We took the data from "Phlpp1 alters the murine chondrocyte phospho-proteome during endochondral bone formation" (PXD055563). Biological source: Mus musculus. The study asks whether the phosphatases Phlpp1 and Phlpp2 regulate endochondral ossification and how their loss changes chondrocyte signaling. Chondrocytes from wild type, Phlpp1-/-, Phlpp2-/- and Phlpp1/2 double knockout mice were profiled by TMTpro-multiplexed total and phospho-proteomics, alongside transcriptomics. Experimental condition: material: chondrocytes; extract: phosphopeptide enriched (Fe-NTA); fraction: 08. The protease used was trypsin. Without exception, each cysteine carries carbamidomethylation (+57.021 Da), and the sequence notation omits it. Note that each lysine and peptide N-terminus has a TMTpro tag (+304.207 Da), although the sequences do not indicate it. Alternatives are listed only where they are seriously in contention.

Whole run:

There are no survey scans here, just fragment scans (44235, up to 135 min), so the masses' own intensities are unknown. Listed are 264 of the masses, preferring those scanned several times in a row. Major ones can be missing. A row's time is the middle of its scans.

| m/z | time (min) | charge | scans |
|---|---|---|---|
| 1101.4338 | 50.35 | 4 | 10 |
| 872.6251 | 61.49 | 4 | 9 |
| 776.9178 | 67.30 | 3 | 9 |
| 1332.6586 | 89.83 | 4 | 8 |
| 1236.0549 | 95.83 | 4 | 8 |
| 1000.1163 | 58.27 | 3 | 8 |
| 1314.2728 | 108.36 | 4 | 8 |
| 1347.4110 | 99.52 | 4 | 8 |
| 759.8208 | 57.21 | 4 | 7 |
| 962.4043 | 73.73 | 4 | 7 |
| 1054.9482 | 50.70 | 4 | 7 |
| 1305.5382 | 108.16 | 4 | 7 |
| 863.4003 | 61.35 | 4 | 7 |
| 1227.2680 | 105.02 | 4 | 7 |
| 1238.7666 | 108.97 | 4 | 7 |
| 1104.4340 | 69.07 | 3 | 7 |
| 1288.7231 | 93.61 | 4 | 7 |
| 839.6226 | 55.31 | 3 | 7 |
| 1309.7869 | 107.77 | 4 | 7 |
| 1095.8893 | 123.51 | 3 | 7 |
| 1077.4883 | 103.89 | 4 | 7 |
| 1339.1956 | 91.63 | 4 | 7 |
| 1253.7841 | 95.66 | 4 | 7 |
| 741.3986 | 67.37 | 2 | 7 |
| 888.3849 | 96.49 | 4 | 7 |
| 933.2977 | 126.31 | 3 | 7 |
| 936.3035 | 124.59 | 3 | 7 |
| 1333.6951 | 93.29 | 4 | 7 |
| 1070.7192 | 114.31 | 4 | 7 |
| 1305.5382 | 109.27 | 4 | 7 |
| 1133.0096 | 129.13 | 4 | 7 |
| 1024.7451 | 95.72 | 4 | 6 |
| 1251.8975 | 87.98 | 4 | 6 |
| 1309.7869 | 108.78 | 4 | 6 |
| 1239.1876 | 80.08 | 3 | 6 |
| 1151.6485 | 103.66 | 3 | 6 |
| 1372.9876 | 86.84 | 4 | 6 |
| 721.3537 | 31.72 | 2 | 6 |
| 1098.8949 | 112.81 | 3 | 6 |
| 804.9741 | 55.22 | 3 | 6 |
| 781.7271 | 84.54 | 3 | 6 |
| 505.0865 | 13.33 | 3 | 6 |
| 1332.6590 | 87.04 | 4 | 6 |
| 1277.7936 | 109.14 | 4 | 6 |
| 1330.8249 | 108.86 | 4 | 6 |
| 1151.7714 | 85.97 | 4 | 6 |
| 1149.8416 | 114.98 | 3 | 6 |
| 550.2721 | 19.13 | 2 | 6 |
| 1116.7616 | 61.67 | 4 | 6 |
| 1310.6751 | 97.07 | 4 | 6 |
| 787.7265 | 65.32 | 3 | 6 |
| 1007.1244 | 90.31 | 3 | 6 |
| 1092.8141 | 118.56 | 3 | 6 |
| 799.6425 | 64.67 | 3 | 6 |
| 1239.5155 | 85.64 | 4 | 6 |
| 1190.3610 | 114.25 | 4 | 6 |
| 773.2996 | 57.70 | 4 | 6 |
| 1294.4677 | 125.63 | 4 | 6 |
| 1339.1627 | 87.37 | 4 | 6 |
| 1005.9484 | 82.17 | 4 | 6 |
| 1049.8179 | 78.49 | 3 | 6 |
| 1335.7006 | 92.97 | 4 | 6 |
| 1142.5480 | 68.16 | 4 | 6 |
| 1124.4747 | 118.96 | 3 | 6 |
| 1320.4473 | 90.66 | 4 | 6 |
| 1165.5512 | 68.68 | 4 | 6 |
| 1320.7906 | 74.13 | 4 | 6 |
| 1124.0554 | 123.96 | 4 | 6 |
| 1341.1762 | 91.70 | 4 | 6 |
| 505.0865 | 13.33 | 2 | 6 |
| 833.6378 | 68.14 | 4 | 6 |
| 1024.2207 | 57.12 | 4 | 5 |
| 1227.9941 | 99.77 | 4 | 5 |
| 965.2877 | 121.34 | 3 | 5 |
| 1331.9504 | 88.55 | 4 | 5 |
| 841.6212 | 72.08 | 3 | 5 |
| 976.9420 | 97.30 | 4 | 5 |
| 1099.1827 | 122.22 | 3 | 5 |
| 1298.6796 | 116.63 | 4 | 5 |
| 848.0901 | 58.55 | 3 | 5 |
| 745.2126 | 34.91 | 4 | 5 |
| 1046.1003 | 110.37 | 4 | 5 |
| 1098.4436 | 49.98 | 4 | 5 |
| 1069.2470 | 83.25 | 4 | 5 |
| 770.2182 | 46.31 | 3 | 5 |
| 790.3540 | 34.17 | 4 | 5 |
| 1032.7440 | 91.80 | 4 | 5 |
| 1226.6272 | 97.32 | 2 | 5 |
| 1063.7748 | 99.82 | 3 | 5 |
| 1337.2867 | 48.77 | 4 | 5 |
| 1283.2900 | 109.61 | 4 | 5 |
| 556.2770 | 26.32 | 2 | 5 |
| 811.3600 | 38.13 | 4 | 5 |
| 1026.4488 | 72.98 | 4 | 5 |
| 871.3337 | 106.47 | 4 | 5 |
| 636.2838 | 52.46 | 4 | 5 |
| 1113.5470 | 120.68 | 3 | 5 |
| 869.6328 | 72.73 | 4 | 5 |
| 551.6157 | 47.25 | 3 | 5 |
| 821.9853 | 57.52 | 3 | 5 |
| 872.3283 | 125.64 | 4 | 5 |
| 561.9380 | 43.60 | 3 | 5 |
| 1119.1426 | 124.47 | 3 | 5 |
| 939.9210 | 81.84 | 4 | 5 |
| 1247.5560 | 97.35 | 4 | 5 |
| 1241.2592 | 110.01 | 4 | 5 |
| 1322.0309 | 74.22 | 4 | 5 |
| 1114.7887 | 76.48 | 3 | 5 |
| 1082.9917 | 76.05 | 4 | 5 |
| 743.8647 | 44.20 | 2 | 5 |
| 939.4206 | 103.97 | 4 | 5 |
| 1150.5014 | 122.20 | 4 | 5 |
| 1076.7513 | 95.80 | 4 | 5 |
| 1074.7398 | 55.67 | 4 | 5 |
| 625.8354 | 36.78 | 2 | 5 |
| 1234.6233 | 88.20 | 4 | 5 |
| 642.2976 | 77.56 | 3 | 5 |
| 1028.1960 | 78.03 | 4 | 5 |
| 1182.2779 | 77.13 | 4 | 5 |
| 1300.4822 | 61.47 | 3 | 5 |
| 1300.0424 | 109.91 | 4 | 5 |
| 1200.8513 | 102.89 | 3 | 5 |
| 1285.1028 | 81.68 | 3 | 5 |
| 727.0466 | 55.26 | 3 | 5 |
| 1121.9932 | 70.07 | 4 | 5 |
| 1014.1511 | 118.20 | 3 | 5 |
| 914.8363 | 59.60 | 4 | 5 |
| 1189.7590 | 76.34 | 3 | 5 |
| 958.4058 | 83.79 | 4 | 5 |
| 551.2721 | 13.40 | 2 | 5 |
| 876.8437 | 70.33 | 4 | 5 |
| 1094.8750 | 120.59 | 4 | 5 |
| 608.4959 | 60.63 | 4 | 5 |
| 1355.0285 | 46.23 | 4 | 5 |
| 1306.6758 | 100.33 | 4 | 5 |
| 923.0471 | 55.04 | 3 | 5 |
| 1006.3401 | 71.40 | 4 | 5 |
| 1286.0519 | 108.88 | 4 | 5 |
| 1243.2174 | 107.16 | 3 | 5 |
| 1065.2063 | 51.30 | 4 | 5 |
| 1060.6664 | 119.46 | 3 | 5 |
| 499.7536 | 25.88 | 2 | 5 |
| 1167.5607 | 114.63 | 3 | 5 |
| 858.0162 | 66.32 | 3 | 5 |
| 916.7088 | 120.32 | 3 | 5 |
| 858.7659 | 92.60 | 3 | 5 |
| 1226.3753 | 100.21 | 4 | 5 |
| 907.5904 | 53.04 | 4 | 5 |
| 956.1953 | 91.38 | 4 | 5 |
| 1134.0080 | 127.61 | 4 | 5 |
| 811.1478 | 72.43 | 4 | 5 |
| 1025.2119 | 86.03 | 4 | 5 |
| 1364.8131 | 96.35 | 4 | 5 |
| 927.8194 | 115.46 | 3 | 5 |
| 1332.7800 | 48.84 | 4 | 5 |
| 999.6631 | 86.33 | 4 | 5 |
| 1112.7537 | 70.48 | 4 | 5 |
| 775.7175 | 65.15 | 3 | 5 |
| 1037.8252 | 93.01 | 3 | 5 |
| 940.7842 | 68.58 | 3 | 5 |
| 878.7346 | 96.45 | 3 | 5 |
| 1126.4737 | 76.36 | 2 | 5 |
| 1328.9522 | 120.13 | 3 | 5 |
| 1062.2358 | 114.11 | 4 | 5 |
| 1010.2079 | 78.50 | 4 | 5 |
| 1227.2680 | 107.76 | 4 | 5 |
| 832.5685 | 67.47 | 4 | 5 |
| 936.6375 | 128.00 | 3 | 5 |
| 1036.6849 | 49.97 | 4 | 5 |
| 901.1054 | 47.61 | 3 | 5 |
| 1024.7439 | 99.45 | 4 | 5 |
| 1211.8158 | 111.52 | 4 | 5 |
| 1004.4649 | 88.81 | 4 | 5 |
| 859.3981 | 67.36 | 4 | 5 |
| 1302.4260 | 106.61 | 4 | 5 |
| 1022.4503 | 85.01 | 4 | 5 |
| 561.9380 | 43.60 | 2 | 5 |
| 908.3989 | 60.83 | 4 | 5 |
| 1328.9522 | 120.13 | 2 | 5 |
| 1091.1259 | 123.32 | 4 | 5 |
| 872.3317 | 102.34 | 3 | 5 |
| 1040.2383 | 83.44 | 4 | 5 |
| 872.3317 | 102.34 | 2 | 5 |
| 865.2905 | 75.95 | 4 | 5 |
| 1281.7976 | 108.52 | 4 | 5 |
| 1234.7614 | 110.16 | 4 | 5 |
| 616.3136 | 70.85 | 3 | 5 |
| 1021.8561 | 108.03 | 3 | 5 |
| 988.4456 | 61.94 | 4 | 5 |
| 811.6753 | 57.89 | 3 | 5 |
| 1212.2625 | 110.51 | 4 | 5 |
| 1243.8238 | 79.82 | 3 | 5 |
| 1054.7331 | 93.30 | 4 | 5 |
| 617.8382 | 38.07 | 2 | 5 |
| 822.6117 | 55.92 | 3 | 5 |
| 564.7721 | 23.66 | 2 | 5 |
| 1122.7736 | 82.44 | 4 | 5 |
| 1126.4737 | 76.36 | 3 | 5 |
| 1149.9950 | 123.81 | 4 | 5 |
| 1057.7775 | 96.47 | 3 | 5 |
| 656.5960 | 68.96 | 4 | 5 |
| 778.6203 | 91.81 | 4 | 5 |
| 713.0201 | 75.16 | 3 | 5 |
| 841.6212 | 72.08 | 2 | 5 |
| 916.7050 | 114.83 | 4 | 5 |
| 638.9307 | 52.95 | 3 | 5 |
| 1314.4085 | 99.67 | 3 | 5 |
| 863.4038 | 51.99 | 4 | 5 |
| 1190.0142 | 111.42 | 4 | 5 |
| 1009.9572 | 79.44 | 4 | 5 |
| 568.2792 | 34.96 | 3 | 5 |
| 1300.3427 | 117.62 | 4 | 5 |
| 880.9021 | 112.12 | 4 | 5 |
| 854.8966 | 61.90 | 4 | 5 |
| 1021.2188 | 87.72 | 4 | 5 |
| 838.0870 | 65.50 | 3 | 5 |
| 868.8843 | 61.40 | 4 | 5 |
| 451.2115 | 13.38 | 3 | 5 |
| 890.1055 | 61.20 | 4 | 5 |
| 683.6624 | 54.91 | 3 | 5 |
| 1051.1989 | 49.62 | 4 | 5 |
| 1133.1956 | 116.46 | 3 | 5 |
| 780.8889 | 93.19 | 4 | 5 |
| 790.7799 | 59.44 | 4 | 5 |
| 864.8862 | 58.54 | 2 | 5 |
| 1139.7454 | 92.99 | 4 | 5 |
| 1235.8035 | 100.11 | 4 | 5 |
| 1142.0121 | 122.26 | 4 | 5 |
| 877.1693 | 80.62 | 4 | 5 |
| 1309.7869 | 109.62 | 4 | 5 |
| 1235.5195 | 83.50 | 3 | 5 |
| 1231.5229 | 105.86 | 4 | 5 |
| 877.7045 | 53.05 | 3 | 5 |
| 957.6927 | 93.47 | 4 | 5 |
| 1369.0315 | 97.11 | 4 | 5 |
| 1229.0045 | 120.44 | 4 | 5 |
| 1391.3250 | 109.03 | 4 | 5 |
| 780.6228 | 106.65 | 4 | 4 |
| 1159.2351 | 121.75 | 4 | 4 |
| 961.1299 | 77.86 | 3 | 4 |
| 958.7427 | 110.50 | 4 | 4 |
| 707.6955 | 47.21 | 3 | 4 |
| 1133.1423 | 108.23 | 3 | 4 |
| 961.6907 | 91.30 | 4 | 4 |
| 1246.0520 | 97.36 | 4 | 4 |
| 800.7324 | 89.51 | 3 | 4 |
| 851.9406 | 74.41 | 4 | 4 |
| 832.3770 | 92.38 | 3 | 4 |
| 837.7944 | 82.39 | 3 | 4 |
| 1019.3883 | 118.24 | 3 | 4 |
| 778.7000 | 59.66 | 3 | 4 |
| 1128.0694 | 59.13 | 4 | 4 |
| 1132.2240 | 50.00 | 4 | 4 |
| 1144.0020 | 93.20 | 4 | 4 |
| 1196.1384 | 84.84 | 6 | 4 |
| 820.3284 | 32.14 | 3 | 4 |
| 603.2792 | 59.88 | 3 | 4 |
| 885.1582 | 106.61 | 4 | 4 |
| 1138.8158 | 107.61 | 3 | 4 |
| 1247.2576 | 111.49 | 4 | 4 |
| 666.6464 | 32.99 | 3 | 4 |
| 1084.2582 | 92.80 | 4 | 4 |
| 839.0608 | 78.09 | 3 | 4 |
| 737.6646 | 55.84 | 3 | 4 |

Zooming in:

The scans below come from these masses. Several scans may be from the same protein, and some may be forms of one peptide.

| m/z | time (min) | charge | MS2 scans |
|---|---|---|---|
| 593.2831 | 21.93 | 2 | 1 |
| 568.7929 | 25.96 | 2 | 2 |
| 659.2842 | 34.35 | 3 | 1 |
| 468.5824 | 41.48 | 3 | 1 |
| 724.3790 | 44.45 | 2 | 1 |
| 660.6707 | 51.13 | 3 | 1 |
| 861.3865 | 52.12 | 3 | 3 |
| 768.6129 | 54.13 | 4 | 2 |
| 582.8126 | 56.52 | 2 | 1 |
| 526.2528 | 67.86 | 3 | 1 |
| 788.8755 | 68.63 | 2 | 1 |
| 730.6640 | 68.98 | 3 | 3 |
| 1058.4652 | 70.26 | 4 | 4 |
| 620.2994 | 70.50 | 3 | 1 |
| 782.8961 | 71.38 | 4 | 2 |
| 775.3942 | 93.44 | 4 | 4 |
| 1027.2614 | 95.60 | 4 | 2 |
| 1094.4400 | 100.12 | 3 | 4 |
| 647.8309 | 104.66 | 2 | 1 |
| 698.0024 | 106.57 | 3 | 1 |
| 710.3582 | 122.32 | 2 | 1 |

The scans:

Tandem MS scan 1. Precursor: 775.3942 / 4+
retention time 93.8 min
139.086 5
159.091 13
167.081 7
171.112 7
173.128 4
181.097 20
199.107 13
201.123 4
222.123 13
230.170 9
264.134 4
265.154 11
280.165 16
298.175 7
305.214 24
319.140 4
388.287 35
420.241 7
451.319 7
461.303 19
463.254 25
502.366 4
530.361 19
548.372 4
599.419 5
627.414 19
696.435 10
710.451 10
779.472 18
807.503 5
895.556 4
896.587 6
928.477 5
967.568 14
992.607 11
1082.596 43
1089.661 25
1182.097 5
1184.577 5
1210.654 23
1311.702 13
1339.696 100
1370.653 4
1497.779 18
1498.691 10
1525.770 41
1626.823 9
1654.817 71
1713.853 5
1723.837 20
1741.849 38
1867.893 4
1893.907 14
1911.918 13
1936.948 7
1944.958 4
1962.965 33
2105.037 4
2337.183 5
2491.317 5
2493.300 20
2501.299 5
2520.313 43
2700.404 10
Fragment annotation:
1339.696	b_6
1654.817	b_8
1082.596	b_4
1525.770	b_7
1741.849	b_9
1089.661	y_7
463.254	y_4
305.214	cleaved tag
1210.654	b_5
181.097	internal PT-H2O
1723.837	b_9-H2O
627.414	internal PPK
530.361	internal PK
1497.779	a_7
280.165	internal PTV-H2O
967.568	b_3
199.107	internal PT
159.091	imm W
1311.702	a_6
1911.918	b_11-H3PO4
992.607	y_6
265.154	y_2
1626.823	a_8
420.241	b_1
171.112	internal PT-CO
298.175	internal PTV
1713.853	a_9
895.556	y_5
201.123	internal TV
502.366	internal PK-CO
173.128	internal TV-CO
Matches:
- DKDDQEWESTS[Phospho]PPKPTVF (0.90)
- DKDDQEWEST[Phospho]SPPKPTVF (0.05)
Too few site-determining ions to place the modification firmly.
From: Death-associated protein 1 (Dap, Q91XC8)

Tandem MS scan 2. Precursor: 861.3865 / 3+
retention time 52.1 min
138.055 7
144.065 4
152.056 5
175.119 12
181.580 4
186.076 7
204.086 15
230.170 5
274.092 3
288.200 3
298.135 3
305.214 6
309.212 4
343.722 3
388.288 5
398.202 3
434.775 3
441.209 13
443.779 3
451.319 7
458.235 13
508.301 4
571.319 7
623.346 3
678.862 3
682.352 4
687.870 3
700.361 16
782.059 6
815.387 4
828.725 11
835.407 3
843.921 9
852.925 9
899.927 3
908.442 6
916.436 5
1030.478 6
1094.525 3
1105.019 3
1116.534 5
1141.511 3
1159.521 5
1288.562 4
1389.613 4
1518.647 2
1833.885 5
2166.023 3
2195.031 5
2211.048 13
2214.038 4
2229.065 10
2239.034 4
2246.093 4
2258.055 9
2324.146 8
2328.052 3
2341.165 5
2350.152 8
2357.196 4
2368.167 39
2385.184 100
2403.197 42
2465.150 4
Fragment annotation:
700.361	y_6
458.235	y_4
441.209	y_4-NH3
175.119	y_1
828.725	precursor-H3PO4³⁺
571.319	y_5
305.214	cleaved tag
1030.478	y_9
1159.521	y_10
916.436	y_8
1288.562	y_11
682.352	y_6-H2O
508.301	b_6-H3PO4²⁺
309.212	b_2²⁺
815.387	y_7
443.779	b_5-H3PO4²⁺
1141.511	y_10-H2O
343.722	b_3-H3PO4²⁺
Matches:
- RRS[Phospho]ISET[Phospho]EENTDELPGER (0.70)
- RRS[Phospho]IS[Phospho]ETEENTDELPGER (0.20)
- RRSIS[Phospho]ET[Phospho]EENTDELPGER (0.10)
Too few site-determining ions to place the modification firmly.
From: E3 ubiquitin-protein ligase Mdm2 (Mdm2, P23804)

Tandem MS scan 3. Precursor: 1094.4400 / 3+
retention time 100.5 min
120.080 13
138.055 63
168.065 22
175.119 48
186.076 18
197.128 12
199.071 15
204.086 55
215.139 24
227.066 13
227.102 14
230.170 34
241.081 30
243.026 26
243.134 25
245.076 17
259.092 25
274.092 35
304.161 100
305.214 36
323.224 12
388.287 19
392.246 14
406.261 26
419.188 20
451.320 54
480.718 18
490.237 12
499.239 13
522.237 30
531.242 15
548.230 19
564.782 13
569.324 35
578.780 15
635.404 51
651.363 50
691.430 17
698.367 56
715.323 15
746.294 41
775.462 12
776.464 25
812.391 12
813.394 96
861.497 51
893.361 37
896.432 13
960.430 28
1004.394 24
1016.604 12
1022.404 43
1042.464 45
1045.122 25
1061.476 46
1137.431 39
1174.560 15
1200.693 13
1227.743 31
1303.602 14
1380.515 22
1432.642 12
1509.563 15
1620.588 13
Fragment annotation:
304.161	y_2
813.394	b_4
698.367	b_3
175.119	y_1
1061.476	b_6
1022.404	y_8-H3PO4
746.294	y_6-H3PO4
1137.431	y_9-H3PO4
893.361	y_7-H3PO4
305.214	cleaved tag
569.324	b_2
241.081	internal EE-H2O
960.430	b_5
406.261	b_1
259.092	internal EE
243.134	internal LE
215.139	internal TL
1380.515	y_11-H3PO4
419.188	y_3
548.230	y_4
245.076	internal ED
1509.563	y_12-H3PO4
1174.560	b_7
1303.602	b_8
896.432	b_5-CH4SO
120.080	imm F
227.066	internal ED-H2O
1432.642	b_9
197.128	internal TL-H2O
Matches:
- TYEDM[Oxidation]TLEELEENEDEFS[Phospho]EEDER (0.99)
From: Phosducin-like protein 3 (Pdcl3, Q8BVF2)

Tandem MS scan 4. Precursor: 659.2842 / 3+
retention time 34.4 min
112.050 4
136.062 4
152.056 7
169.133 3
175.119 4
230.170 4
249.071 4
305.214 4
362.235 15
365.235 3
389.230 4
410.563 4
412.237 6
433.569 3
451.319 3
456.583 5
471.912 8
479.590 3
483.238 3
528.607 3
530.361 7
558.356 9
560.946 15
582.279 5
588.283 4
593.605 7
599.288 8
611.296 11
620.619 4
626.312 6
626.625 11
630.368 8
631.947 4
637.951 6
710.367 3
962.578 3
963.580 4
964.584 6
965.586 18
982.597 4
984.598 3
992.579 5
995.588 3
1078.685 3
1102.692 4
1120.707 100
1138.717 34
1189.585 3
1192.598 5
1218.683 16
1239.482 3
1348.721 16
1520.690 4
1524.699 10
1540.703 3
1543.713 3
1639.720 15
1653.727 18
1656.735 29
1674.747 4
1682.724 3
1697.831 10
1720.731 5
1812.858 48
Fragment annotation:
362.235	b_1
626.625	precursor-H3PO4³⁺
558.356	b_3
530.361	a_3
637.951	precursor-CH4SO³⁺
249.071	y_2
305.214	cleaved tag
Matches:
- GPVPM[Oxidation]RRDSDS[Phospho]EDD (0.20)
- GPVPM[Oxidation]RRDS[Phospho]DSEDD (0.10)
Too few site-determining ions to place the modification firmly.
From: Phosducin-like protein 3 (Pdcl3, Q8BVF2), if the peptide is right

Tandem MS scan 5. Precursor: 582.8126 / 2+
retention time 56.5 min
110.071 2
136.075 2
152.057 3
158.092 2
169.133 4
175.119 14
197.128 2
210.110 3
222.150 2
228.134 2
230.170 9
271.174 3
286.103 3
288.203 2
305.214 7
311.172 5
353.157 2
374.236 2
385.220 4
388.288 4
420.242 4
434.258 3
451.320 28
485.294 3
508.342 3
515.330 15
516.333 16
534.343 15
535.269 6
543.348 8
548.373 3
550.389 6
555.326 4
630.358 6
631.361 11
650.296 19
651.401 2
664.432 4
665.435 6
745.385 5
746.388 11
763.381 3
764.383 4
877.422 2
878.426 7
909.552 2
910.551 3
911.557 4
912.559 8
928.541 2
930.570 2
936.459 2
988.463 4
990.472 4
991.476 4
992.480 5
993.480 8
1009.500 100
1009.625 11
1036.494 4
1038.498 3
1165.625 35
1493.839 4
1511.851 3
Fragment annotation:
650.296	b_3
515.330	y_4
175.119	y_1
305.214	cleaved tag
630.358	y_5
535.269	b_2
745.385	y_6
385.220	y_3-NH3
420.242	b_1
271.174	y_2-NH3
763.381	b_4
288.203	y_2
158.092	y_1-NH3
877.422	b_5
Matches:
- DDDLNLR (0.99)
From: Collagen alpha-2(VI) chain (Col6a2, Q02788)

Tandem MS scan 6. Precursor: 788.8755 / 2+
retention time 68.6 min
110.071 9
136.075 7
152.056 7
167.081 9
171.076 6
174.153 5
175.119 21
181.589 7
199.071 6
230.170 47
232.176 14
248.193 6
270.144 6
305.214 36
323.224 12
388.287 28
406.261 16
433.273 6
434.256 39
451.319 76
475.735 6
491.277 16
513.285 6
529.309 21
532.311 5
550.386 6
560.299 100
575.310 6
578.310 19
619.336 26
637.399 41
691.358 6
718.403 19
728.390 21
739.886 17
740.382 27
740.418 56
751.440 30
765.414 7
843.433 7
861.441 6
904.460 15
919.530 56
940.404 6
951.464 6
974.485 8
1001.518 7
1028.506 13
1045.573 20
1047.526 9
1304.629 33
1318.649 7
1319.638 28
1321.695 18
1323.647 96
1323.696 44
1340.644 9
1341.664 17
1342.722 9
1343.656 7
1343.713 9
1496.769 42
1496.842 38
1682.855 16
Fragment annotation:
305.214	cleaved tag
740.382	y_7-NH3
175.119	y_1
529.309	y_5
739.886	precursor-H3PO4²⁺
904.460	y_8
1047.526	b_7-H3PO4
974.485	y_9-NH3
575.310	b_3-H3PO4
Matches:
- S[Phospho]NSFNNPLGSR (0.45)
- SNS[Phospho]FNNPLGSR (0.45)
Too few site-determining ions to place the modification firmly.
From: Serine/threonine-protein kinase LATS1 (Lats1, Q8BYR2)

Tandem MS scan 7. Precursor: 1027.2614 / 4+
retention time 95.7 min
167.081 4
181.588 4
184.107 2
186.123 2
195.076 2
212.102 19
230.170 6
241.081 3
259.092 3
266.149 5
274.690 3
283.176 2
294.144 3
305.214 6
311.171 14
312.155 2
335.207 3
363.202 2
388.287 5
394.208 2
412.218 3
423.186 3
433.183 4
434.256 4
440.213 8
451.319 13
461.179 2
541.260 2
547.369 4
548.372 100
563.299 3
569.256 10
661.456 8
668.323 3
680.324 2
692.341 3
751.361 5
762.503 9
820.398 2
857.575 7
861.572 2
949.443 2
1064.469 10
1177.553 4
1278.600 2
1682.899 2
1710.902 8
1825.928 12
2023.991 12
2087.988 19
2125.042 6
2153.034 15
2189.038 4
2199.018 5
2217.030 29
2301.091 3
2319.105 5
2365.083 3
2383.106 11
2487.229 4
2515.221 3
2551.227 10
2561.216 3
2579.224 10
Fragment annotation:
548.372	y_2
2217.030	b_13
2087.988	b_12
212.102	internal PN
2153.034	b_13-CH4SO
311.171	internal VPN
451.319	y_1
1825.928	b_10
2023.991	b_12-CH4SO
2383.106	b_15-H3PO4
569.256	internal PNVEE
2579.224	b_17-H3PO4
1064.469	b_6
762.503	y_4
440.213	internal PNVE
1710.902	b_9
661.456	y_3
305.214	cleaved tag
2199.018	b_13-H2O
1177.553	b_7
2189.038	a_13
434.256	b_1
668.323	internal PNVEEV
241.081	internal EE-H2O
563.299	b_2
692.341	b_3
259.092	internal EE
274.690	y_2²⁺
1278.600	b_8
949.443	b_5
820.398	b_4
184.107	internal PN-CO
861.572	y_5
1682.899	a_9
461.179	internal PS[Phospho]PV
Matches:
- EEEQEDLTKDM[Oxidation]DEPS[Phospho]PVPNVEEVTLPK (0.99)
From: SWI/SNF complex subunit SMARCC2 (Smarcc2, Q6PDG5)

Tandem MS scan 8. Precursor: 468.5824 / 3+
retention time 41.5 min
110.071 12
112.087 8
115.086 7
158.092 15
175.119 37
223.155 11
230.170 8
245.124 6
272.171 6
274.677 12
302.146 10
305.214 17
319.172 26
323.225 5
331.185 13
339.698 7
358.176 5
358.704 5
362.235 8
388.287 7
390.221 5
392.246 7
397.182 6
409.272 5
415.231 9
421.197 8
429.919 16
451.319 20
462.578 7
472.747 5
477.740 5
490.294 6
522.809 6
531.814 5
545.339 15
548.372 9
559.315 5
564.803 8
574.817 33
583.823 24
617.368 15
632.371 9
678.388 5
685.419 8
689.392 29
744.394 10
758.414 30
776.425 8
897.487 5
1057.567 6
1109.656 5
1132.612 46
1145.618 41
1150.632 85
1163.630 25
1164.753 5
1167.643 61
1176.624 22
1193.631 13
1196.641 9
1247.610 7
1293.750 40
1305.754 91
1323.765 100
Fragment annotation:
175.119	y_1
758.414	y_8-H3PO4
689.392	y_7
319.172	y_3
305.214	cleaved tag
158.092	y_1-NH3
545.339	y_5
617.368	b_3-H3PO4
274.677	b_2²⁺
302.146	y_3-NH3
415.231	y_4-NH3
632.371	y_6
112.087	imm R-NH3
421.197	b_5-H2O²⁺
462.578	precursor-H2O³⁺
392.246	b_1
245.124	y_2-NH3
522.809	b_8-H3PO4²⁺
358.176	b_3²⁺
477.740	b_6-H2O²⁺
Matches:
- SRS[Phospho]GSIIGSR (0.98)
From: Serine/arginine-rich splicing factor 7 (Srsf7, Q8BL97)

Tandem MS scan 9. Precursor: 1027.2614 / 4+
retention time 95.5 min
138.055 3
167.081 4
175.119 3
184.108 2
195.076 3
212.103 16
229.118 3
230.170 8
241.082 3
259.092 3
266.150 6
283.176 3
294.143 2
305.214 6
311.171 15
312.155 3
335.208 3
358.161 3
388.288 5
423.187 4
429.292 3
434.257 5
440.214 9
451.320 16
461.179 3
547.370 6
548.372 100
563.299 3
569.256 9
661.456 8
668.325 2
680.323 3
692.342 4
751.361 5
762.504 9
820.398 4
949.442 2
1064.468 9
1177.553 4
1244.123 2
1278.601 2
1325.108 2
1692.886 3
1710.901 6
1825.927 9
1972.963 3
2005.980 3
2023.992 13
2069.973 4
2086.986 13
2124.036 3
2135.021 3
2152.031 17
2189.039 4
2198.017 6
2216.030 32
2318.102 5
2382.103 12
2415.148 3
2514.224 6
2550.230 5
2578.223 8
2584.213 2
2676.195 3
Same precursor as scan 7 and at about the same time. The peaks in common include that scan's b_7, b_8, b_9, b_10, y_1, y_2, y_3 and y_4.
Fragment annotation:
548.372	y_2
212.103	internal PN
451.320	y_1
311.171	internal VPN
2023.992	b_12-CH4SO
440.214	internal PNVE
1825.927	b_10
569.256	internal PNVEE
1064.468	b_6
762.504	y_4
661.456	y_3
305.214	cleaved tag
1710.901	b_9
434.257	b_1
820.398	b_4
1177.553	b_7
692.342	b_3
2069.973	b_12-H2O
1972.963	b_11
1692.886	b_9-H2O
241.082	internal EE-H2O
563.299	b_2
461.179	internal PS[Phospho]PV
259.092	internal EE
229.118	internal DL
358.161	internal EDL
949.442	b_5
668.325	internal PNVEEV
184.108	internal PN-CO
1278.601	b_8
Matches:
- EEEQEDLTKDM[Oxidation]DEPS[Phospho]PVPNVEEVTLPK (0.98)
From: SWI/SNF complex subunit SMARCC2 (Smarcc2, Q6PDG5)

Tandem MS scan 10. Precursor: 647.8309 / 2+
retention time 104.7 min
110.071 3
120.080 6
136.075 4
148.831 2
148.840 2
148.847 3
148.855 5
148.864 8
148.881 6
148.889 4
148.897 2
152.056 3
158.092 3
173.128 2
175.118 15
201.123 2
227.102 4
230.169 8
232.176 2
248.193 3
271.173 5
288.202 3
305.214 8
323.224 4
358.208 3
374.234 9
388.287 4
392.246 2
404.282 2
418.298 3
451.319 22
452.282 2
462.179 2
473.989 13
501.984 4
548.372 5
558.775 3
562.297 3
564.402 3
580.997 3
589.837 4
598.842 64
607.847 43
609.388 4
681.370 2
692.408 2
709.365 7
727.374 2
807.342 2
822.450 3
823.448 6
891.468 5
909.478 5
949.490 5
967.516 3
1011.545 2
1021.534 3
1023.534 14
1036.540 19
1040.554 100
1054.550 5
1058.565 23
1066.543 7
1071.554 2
Fragment annotation:
598.842	precursor-H3PO4²⁺
175.118	y_1
305.214	cleaved tag
709.365	b_4-H3PO4
823.448	y_7
120.080	imm F
271.173	y_2-NH3
909.478	b_6-H3PO4
562.297	b_3-H3PO4
288.202	y_2
822.450	b_5-H3PO4
358.208	y_3-NH3
158.092	y_1-NH3
692.408	y_6
807.342	b_4
Matches:
- S[Phospho]MGFLSIR (0.99)
From: Tyrosine-protein phosphatase non-receptor type 13 (Ptpn13, Q64512)

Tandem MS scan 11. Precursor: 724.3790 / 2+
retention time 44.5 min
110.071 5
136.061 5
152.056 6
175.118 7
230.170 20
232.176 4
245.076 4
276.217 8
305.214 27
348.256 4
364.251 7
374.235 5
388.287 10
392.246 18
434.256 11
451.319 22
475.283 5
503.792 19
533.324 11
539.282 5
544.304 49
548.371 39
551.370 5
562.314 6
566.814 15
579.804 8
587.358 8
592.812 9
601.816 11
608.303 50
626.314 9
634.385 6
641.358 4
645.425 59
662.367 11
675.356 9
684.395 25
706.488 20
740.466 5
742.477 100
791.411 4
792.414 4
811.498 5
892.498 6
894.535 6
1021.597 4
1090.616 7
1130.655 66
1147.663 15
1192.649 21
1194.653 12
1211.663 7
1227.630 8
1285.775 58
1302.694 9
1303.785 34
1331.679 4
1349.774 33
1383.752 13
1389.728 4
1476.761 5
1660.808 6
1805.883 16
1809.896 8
Fragment annotation:
742.477	y_4
645.425	y_3
608.303	b_3-H3PO4
548.371	y_2
305.214	cleaved tag
451.319	y_1
392.246	b_1
364.251	a_1
539.282	b_2
475.283	b_2-CH4SO
811.498	y_5-H3PO4
Matches:
- SM[Oxidation]S[Phospho]PPPK (0.99)
From: Serine/arginine-rich splicing factor 6 (Srsf6, Q3TWW8)

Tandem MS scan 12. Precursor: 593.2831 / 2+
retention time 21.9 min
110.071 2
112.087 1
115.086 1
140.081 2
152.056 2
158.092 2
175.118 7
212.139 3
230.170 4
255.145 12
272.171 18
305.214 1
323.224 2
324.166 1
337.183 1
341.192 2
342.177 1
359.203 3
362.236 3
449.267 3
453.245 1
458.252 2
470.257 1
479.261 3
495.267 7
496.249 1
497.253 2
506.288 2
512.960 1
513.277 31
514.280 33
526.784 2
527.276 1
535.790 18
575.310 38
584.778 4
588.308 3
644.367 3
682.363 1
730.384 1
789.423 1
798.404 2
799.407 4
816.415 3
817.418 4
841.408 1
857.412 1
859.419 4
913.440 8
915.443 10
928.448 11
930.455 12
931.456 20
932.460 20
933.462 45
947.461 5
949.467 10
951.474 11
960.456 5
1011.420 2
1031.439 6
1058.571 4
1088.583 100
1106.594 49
Fragment annotation:
575.310	b_4-H3PO4
513.277	y_5
272.171	y_2
255.145	y_2-NH3
175.118	y_1
495.267	y_5-H2O
359.203	y_3
362.236	b_1
449.267	b_2
816.415	b_7-H3PO4
341.192	y_3-H2O
158.092	y_1-NH3
506.288	b_3
112.087	imm R-NH3
305.214	cleaved tag
496.249	y_5-NH3
342.177	y_3-NH3
Matches:
- GSGS[Phospho]PGSPR (0.99)
From: Codanin-1 (Cdan1, Q8CC12)

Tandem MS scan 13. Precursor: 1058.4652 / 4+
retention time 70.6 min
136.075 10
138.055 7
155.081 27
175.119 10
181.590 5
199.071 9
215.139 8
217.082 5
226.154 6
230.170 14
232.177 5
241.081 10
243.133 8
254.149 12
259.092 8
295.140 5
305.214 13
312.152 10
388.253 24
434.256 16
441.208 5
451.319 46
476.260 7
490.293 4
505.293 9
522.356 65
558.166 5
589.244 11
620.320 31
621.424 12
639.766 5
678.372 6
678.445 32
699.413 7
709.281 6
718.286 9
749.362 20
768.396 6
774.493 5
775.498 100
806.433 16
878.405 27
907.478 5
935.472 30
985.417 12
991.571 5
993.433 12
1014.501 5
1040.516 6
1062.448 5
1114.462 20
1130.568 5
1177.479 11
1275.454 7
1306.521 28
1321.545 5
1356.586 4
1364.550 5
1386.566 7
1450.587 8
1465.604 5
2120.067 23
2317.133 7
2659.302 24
Fragment annotation:
775.498	y_5
522.356	y_2
451.319	y_1
678.445	y_4
620.320	b_3
1306.521	b_9-H3PO4
878.405	b_5
155.081	internal PG
388.253	y_5²⁺
749.362	b_4
434.256	b_1
305.214	cleaved tag
621.424	y_3
254.149	internal PGV
993.433	b_6
136.075	imm Y
241.081	internal EE-H2O
199.071	internal SE-H2O
505.293	b_2
259.092	internal EE
215.139	internal EL-CO
243.133	internal EL
1450.587	b_22-H3PO4²⁺
1275.454	b_8
1062.448	b_7-H3PO4
1321.545	b_20-H3PO4²⁺
217.082	internal SE
991.571	y_7
Matches:
- EADEEDS[Phospho]DEETSYPERSEQEEELESEPGVAK (0.98)
From: Mitochondrial transcription rescue factor 1 (Mtres1, Q9CQF4)

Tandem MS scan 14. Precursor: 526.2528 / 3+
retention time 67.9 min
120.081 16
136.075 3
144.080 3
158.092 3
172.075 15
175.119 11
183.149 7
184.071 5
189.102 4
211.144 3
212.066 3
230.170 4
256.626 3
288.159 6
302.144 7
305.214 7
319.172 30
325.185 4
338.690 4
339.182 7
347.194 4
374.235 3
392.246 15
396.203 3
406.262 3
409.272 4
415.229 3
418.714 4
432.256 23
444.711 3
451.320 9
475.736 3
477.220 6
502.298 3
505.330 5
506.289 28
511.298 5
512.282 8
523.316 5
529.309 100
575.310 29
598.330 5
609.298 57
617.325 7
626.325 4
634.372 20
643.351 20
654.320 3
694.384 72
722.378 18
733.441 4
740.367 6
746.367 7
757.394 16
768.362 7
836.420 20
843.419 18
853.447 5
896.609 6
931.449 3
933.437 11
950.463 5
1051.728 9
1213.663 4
Fragment annotation:
529.309	y_5
319.172	y_3
575.310	b_3-H3PO4
506.289	b_2
432.256	y_4
643.351	y_6
836.420	b_5-H3PO4
722.378	b_4-H3PO4
757.394	y_7
120.081	imm F
392.246	b_1
175.119	y_1
512.282	y_5-NH3
183.149	internal PL-CO
305.214	cleaved tag
302.144	y_3-NH3
740.367	y_7-NH3
511.298	y_5-H2O
950.463	b_6-H3PO4
325.185	internal NPL
626.325	y_6-NH3
158.092	y_1-NH3
211.144	internal PL
415.229	y_4-NH3
Matches:
- SNS[Phospho]FNNPLGSR (0.99)
From: Serine/threonine-protein kinase LATS1 (Lats1, Q8BYR2)

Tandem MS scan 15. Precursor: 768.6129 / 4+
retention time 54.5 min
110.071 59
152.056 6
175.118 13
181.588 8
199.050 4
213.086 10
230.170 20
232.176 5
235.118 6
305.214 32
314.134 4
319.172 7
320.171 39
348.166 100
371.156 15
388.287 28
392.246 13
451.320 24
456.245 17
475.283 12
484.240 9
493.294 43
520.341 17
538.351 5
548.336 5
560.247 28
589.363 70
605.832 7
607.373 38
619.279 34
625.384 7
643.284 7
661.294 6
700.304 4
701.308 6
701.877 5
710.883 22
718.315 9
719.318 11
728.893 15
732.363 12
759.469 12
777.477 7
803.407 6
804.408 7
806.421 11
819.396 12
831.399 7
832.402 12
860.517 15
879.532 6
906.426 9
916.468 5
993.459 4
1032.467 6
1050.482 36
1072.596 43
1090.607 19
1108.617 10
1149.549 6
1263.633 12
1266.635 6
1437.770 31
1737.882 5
Fragment annotation:
493.294	b_2
1050.482	y_11
619.279	y_6
305.214	cleaved tag
371.156	internal PESG
175.118	y_1
392.246	b_1
1263.633	b_20-H3PO4²⁺
732.363	y_7
819.396	y_8
475.283	b_2-H2O
806.421	b_5
906.426	y_9
319.172	y_3
1149.549	y_12
1032.467	y_11-H2O
1737.882	b_11-H3PO4
314.134	internal PES
993.459	y_10
Matches:
- STPESGES[Phospho]DKESVGSSSLGNEGSR (0.55)
- STPESGESDKES[Phospho]VGSSSLGNEGSR (0.25)
- STPES[Phospho]GESDKESVGSSSLGNEGSR (0.15)
Too few site-determining ions to place the modification firmly.
From: OTU domain-containing protein 7B (Otud7b, B2RUR8)

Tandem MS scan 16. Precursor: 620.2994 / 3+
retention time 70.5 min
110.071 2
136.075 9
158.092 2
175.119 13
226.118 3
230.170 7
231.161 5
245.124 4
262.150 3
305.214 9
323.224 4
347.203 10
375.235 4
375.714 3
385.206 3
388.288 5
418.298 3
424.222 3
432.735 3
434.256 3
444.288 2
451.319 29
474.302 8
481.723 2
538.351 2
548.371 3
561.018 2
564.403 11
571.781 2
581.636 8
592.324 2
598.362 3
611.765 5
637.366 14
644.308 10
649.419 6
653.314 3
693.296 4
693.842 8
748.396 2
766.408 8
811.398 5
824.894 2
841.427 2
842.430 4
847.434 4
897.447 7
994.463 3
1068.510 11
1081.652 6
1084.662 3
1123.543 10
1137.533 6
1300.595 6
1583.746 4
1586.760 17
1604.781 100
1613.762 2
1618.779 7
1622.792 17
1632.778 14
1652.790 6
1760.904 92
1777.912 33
Fragment annotation:
637.366	y_5
175.119	y_1
1068.510	y_9
644.308	b_8-H3PO4²⁺
347.203	b_3-H3PO4²⁺
136.075	imm Y
305.214	cleaved tag
474.302	y_4
766.408	y_6
693.842	b_9-H3PO4²⁺
897.447	y_7
1300.595	y_11-H3PO4
1137.533	y_10-H3PO4
611.765	b_7²⁺
231.161	b_1²⁺
245.124	y_2-NH3
693.296	b_8²⁺
375.235	y_3
262.150	y_2
432.735	b_5-H3PO4²⁺
994.463	y_8-NH3
375.714	b_4-H3PO4²⁺
748.396	y_6-H2O
481.723	b_5²⁺
158.092	y_1-NH3
Matches:
- RYS[Phospho]GNMEYVISR (0.99)
From: Serine/threonine-protein kinase LATS1 (Lats1, Q8BYR2)

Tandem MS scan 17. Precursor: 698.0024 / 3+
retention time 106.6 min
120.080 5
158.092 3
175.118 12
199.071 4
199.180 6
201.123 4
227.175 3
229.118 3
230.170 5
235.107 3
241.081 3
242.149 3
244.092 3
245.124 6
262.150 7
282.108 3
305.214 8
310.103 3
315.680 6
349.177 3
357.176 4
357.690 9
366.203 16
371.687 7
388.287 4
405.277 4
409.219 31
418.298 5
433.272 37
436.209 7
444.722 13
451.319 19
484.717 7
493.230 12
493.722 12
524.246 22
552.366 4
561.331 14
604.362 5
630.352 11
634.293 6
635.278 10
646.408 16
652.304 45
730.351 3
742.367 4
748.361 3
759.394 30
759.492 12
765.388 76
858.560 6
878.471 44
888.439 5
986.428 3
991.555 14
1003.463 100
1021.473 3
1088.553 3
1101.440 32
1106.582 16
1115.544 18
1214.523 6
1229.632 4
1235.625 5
Fragment annotation:
1003.463	b_6-H3PO4
765.388	y_6
652.304	y_5
878.471	y_7
433.272	b_1
1101.440	b_6
409.219	y_3
759.394	b_4-H3PO4
524.246	y_4
1106.582	y_9
561.331	b_2
991.555	y_8
175.118	y_1
630.352	b_3-H3PO4
635.278	y_5-NH3
305.214	cleaved tag
262.150	y_2
199.180	internal LL-CO
634.293	y_5-H2O
1214.523	b_7
245.124	y_2-NH3
888.439	b_5-H3PO4
120.080	imm F
1235.625	y_10
201.123	internal DL-CO
357.176	internal LQD
405.277	a_1
1229.632	b_8-H3PO4
158.092	y_1-NH3
227.175	internal LL
235.107	internal FS
244.092	internal QD
748.361	y_6-NH3
242.149	internal LQ
229.118	internal DL
Matches:
- QQS[Phospho]EEDLLLQDFSR (0.99)
From: Translocon-associated protein subunit gamma (Ssr3, Q9DCF9)

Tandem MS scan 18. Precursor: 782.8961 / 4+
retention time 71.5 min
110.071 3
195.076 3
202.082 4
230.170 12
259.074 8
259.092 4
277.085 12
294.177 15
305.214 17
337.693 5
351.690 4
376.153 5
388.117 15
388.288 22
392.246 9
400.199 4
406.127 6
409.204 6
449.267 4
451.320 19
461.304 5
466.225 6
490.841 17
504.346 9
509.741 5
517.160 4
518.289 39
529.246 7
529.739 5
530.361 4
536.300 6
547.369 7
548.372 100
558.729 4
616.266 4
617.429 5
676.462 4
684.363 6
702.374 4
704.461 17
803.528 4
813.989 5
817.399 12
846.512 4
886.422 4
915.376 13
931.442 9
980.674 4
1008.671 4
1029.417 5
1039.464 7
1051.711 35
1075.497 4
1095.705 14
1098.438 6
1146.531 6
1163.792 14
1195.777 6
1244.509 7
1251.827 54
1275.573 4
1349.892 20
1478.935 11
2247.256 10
Fragment annotation:
548.372	y_2
1251.827	y_6
518.289	b_3-H3PO4
1051.711	y_4
451.320	y_1
704.461	internal SLAK
305.214	cleaved tag
490.841	y_3²⁺
388.117	internal EEM[Oxidation]-H2O
915.376	b_6
817.399	b_6-H3PO4
277.085	internal EM[Oxidation]
504.346	internal AK
392.246	b_1
931.442	b_7-H3PO4
259.074	internal EM[Oxidation]-H2O
1244.509	b_10
1146.531	b_10-H3PO4
406.127	internal EEM[Oxidation]
1098.438	b_8-H2O
1029.417	b_7
617.429	internal LAK
813.989	y_9²⁺
376.153	internal M[Oxidation]EV
616.266	b_3
449.267	b_2
702.374	b_5-H3PO4
980.674	y_3
1275.573	b_11-H3PO4
530.361	y_2-H2O
259.092	internal EE
202.082	internal NS
1075.497	b_9-H3PO4
Matches:
- SGS[Phospho]PSDNSGAEEM[Oxidation]EVSLAKPK (0.95)
From: RAC-alpha serine/threonine-protein kinase (Akt1, P31750)

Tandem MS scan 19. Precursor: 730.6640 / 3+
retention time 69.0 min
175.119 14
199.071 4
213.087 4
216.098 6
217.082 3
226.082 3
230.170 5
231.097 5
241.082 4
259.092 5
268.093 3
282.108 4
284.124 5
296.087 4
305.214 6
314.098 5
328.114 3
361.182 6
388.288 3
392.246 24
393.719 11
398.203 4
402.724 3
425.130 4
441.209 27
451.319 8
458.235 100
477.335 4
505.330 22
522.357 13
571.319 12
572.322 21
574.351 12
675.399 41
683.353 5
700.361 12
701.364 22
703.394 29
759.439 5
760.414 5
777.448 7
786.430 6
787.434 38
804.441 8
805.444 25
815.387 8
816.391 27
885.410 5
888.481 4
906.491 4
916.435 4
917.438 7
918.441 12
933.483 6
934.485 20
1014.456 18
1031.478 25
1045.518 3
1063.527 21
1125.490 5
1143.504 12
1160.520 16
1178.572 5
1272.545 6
Fragment annotation:
458.235	y_4
703.394	b_4-H3PO4
441.209	y_4-NH3
392.246	b_1
505.330	b_2
175.119	y_1
571.319	y_5
574.351	b_3-H3PO4
700.361	y_6
804.441	b_5-H3PO4
815.387	y_7
361.182	y_3
305.214	cleaved tag
933.483	b_6-H3PO4
216.098	internal NT
284.124	internal PGE
231.097	internal ET
259.092	internal EE
199.071	internal TD-H2O
477.335	a_2
916.435	y_8
241.082	internal EE-H2O
213.087	internal ET-H2O
217.082	internal TD
Matches:
- SIS[Phospho]ETEENTDELPGER (0.85)
- SISET[Phospho]EENTDELPGER (0.10)
Too few site-determining ions to place the modification firmly.
From: E3 ubiquitin-protein ligase Mdm2 (Mdm2, P23804)

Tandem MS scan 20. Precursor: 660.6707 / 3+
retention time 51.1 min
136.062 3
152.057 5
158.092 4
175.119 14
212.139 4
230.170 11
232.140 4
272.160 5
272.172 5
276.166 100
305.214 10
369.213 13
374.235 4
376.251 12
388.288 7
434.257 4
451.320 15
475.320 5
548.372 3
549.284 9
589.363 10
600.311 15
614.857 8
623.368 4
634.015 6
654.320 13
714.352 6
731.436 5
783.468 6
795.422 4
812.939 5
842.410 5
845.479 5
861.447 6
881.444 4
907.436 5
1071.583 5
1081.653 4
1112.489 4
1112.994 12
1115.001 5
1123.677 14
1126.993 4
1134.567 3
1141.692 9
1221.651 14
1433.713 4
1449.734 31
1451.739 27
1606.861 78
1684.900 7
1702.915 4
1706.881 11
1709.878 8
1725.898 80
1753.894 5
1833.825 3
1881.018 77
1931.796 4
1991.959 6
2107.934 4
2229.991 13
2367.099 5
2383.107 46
Fragment annotation:
276.166	y_2
1606.861	b_13-H3PO4
175.119	y_1
654.320	y_6-H3PO4
376.251	b_1
305.214	cleaved tag
589.363	b_3
614.857	b_9²⁺
731.436	b_5
475.320	b_2
845.479	b_6
158.092	y_1-NH3
Matches:
- AVNAANLNRPPS[Phospho]DTR (0.99)
From: Zinc finger protein GLIS3 (Glis3, Q6XP49)

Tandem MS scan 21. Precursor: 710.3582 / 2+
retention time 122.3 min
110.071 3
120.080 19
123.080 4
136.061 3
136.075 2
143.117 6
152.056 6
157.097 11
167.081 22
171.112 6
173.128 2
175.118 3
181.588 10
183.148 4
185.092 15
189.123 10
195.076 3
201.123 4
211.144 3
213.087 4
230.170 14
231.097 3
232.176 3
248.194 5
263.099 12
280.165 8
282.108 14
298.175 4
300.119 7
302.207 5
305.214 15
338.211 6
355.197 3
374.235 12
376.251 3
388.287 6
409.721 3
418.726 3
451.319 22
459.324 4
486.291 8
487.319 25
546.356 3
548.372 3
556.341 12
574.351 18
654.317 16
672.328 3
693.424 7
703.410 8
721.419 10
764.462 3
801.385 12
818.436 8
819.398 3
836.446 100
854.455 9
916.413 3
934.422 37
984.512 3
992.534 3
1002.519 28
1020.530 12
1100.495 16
Fragment annotation:
836.446	b_5-H3PO4
934.422	b_5
487.319	b_2-H3PO4
167.081	internal PS-H2O
120.080	imm F
574.351	b_3-H3PO4
654.317	b_3-H2O
1100.495	b_7-H2O
185.092	internal PS
305.214	cleaved tag
282.108	internal DPS-H2O
801.385	b_4-H2O
1020.530	b_7-H3PO4
157.097	internal PS-CO
721.419	b_4-H3PO4
189.123	y_2
486.291	y_5
280.165	internal PSL-H2O
300.119	internal DPS
171.112	y_2-H2O
302.207	y_3
298.175	internal PSL
201.123	internal LS
213.087	internal DP
672.328	b_3
819.398	b_4
916.413	b_5-H2O
355.197	internal PSLG
173.128	internal LS-CO
Matches:
- S[Phospho]LSFDPSLGL (0.99)
From: E3 ubiquitin-protein ligase Mdm2 (Mdm2, P23804)

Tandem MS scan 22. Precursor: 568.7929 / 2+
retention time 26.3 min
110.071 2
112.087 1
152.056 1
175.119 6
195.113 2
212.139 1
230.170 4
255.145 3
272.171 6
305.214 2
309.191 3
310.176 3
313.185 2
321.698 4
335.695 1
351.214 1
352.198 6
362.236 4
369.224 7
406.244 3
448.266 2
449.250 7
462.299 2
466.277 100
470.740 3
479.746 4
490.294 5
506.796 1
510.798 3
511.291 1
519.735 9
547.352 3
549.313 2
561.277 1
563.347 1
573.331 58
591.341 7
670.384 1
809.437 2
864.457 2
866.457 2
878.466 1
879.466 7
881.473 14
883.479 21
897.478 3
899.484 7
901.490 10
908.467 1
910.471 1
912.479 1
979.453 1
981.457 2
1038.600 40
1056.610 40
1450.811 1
Fragment annotation:
466.277	y_4
573.331	b_3-H3PO4
449.250	y_4-NH3
369.224	y_3
352.198	y_3-NH3
175.119	y_1
272.171	y_2
490.294	b_2
362.236	b_1
255.145	y_2-NH3
448.266	y_4-H2O
305.214	cleaved tag
195.113	internal PP
462.299	a_2
549.313	y_5-H3PO4
112.087	imm R-NH3
670.384	b_4-H3PO4
351.214	y_3-H2O
Matches:
- GQT[Phospho]PPPR (0.99)
From: Serine/threonine-protein kinase LATS1 (Lats1, Q8BYR2)

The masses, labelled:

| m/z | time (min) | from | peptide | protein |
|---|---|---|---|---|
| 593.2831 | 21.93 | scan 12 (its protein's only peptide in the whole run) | GSGS[Phospho]PGSPR | Cdan1 (rests on one peptide) |
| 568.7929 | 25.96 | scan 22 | GQT[Phospho]PPPR | Lats1 |
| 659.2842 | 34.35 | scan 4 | GPVPM[Oxidation]RRDSDS[Phospho]EDD (only a guess) | Pdcl3, if the peptide is right |
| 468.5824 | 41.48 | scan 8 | SRS[Phospho]GSIIGSR | Srsf7 |
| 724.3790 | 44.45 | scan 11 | SM[Oxidation]S[Phospho]PPPK | Srsf6 |
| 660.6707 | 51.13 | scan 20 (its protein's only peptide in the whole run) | AVNAANLNRPPS[Phospho]DTR | Glis3 (rests on one peptide) |
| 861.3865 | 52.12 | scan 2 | RRS[Phospho]ISET[Phospho]EENTDELPGER (site uncertain) | Mdm2 |
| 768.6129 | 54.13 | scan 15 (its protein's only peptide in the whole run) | STPESGES[Phospho]DKESVGSSSLGNEGSR (site uncertain) | Otud7b (rests on one peptide) |
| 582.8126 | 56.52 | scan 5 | DDDLNLR | Col6a2 |
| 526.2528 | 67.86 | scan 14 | SNS[Phospho]FNNPLGSR | Lats1 |
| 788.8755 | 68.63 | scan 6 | S[Phospho]NSFNNPLGSR (site uncertain) | Lats1 |
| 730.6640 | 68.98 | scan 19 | SIS[Phospho]ETEENTDELPGER (site uncertain) | Mdm2 |
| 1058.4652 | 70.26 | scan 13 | EADEEDS[Phospho]DEETSYPERSEQEEELESEPGVAK | Mtres1 |
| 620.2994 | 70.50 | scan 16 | RYS[Phospho]GNMEYVISR | Lats1 |
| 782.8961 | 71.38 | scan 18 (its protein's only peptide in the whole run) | SGS[Phospho]PSDNSGAEEM[Oxidation]EVSLAKPK | Akt1 (rests on one peptide) |
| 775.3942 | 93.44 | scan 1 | DKDDQEWESTS[Phospho]PPKPTVF (site uncertain) | Dap |
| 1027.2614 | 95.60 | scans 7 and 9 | EEEQEDLTKDM[Oxidation]DEPS[Phospho]PVPNVEEVTLPK | Smarcc2 |
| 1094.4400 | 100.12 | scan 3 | TYEDM[Oxidation]TLEELEENEDEFS[Phospho]EEDER | Pdcl3 |
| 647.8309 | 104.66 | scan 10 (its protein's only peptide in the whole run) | S[Phospho]MGFLSIR | Ptpn13 (rests on one peptide) |
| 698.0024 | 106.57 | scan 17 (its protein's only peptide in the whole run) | QQS[Phospho]EEDLLLQDFSR | Ssr3 (rests on one peptide) |
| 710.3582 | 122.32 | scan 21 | S[Phospho]LSFDPSLGL | Mdm2 |

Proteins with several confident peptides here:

- Scans 2, 19 and 21: 3 peptides of E3 ubiquitin-protein ligase Mdm2 (Mdm2, P23804). These scans cover residues 159-176 and 183-192 of its 489 residues.
- Scans 6, 14, 16 and 22: 3 peptides of Serine/threonine-protein kinase LATS1 (Lats1, Q8BYR2). These scans cover residues 253-259, 276-287 and 461-471 of its 1129 residues.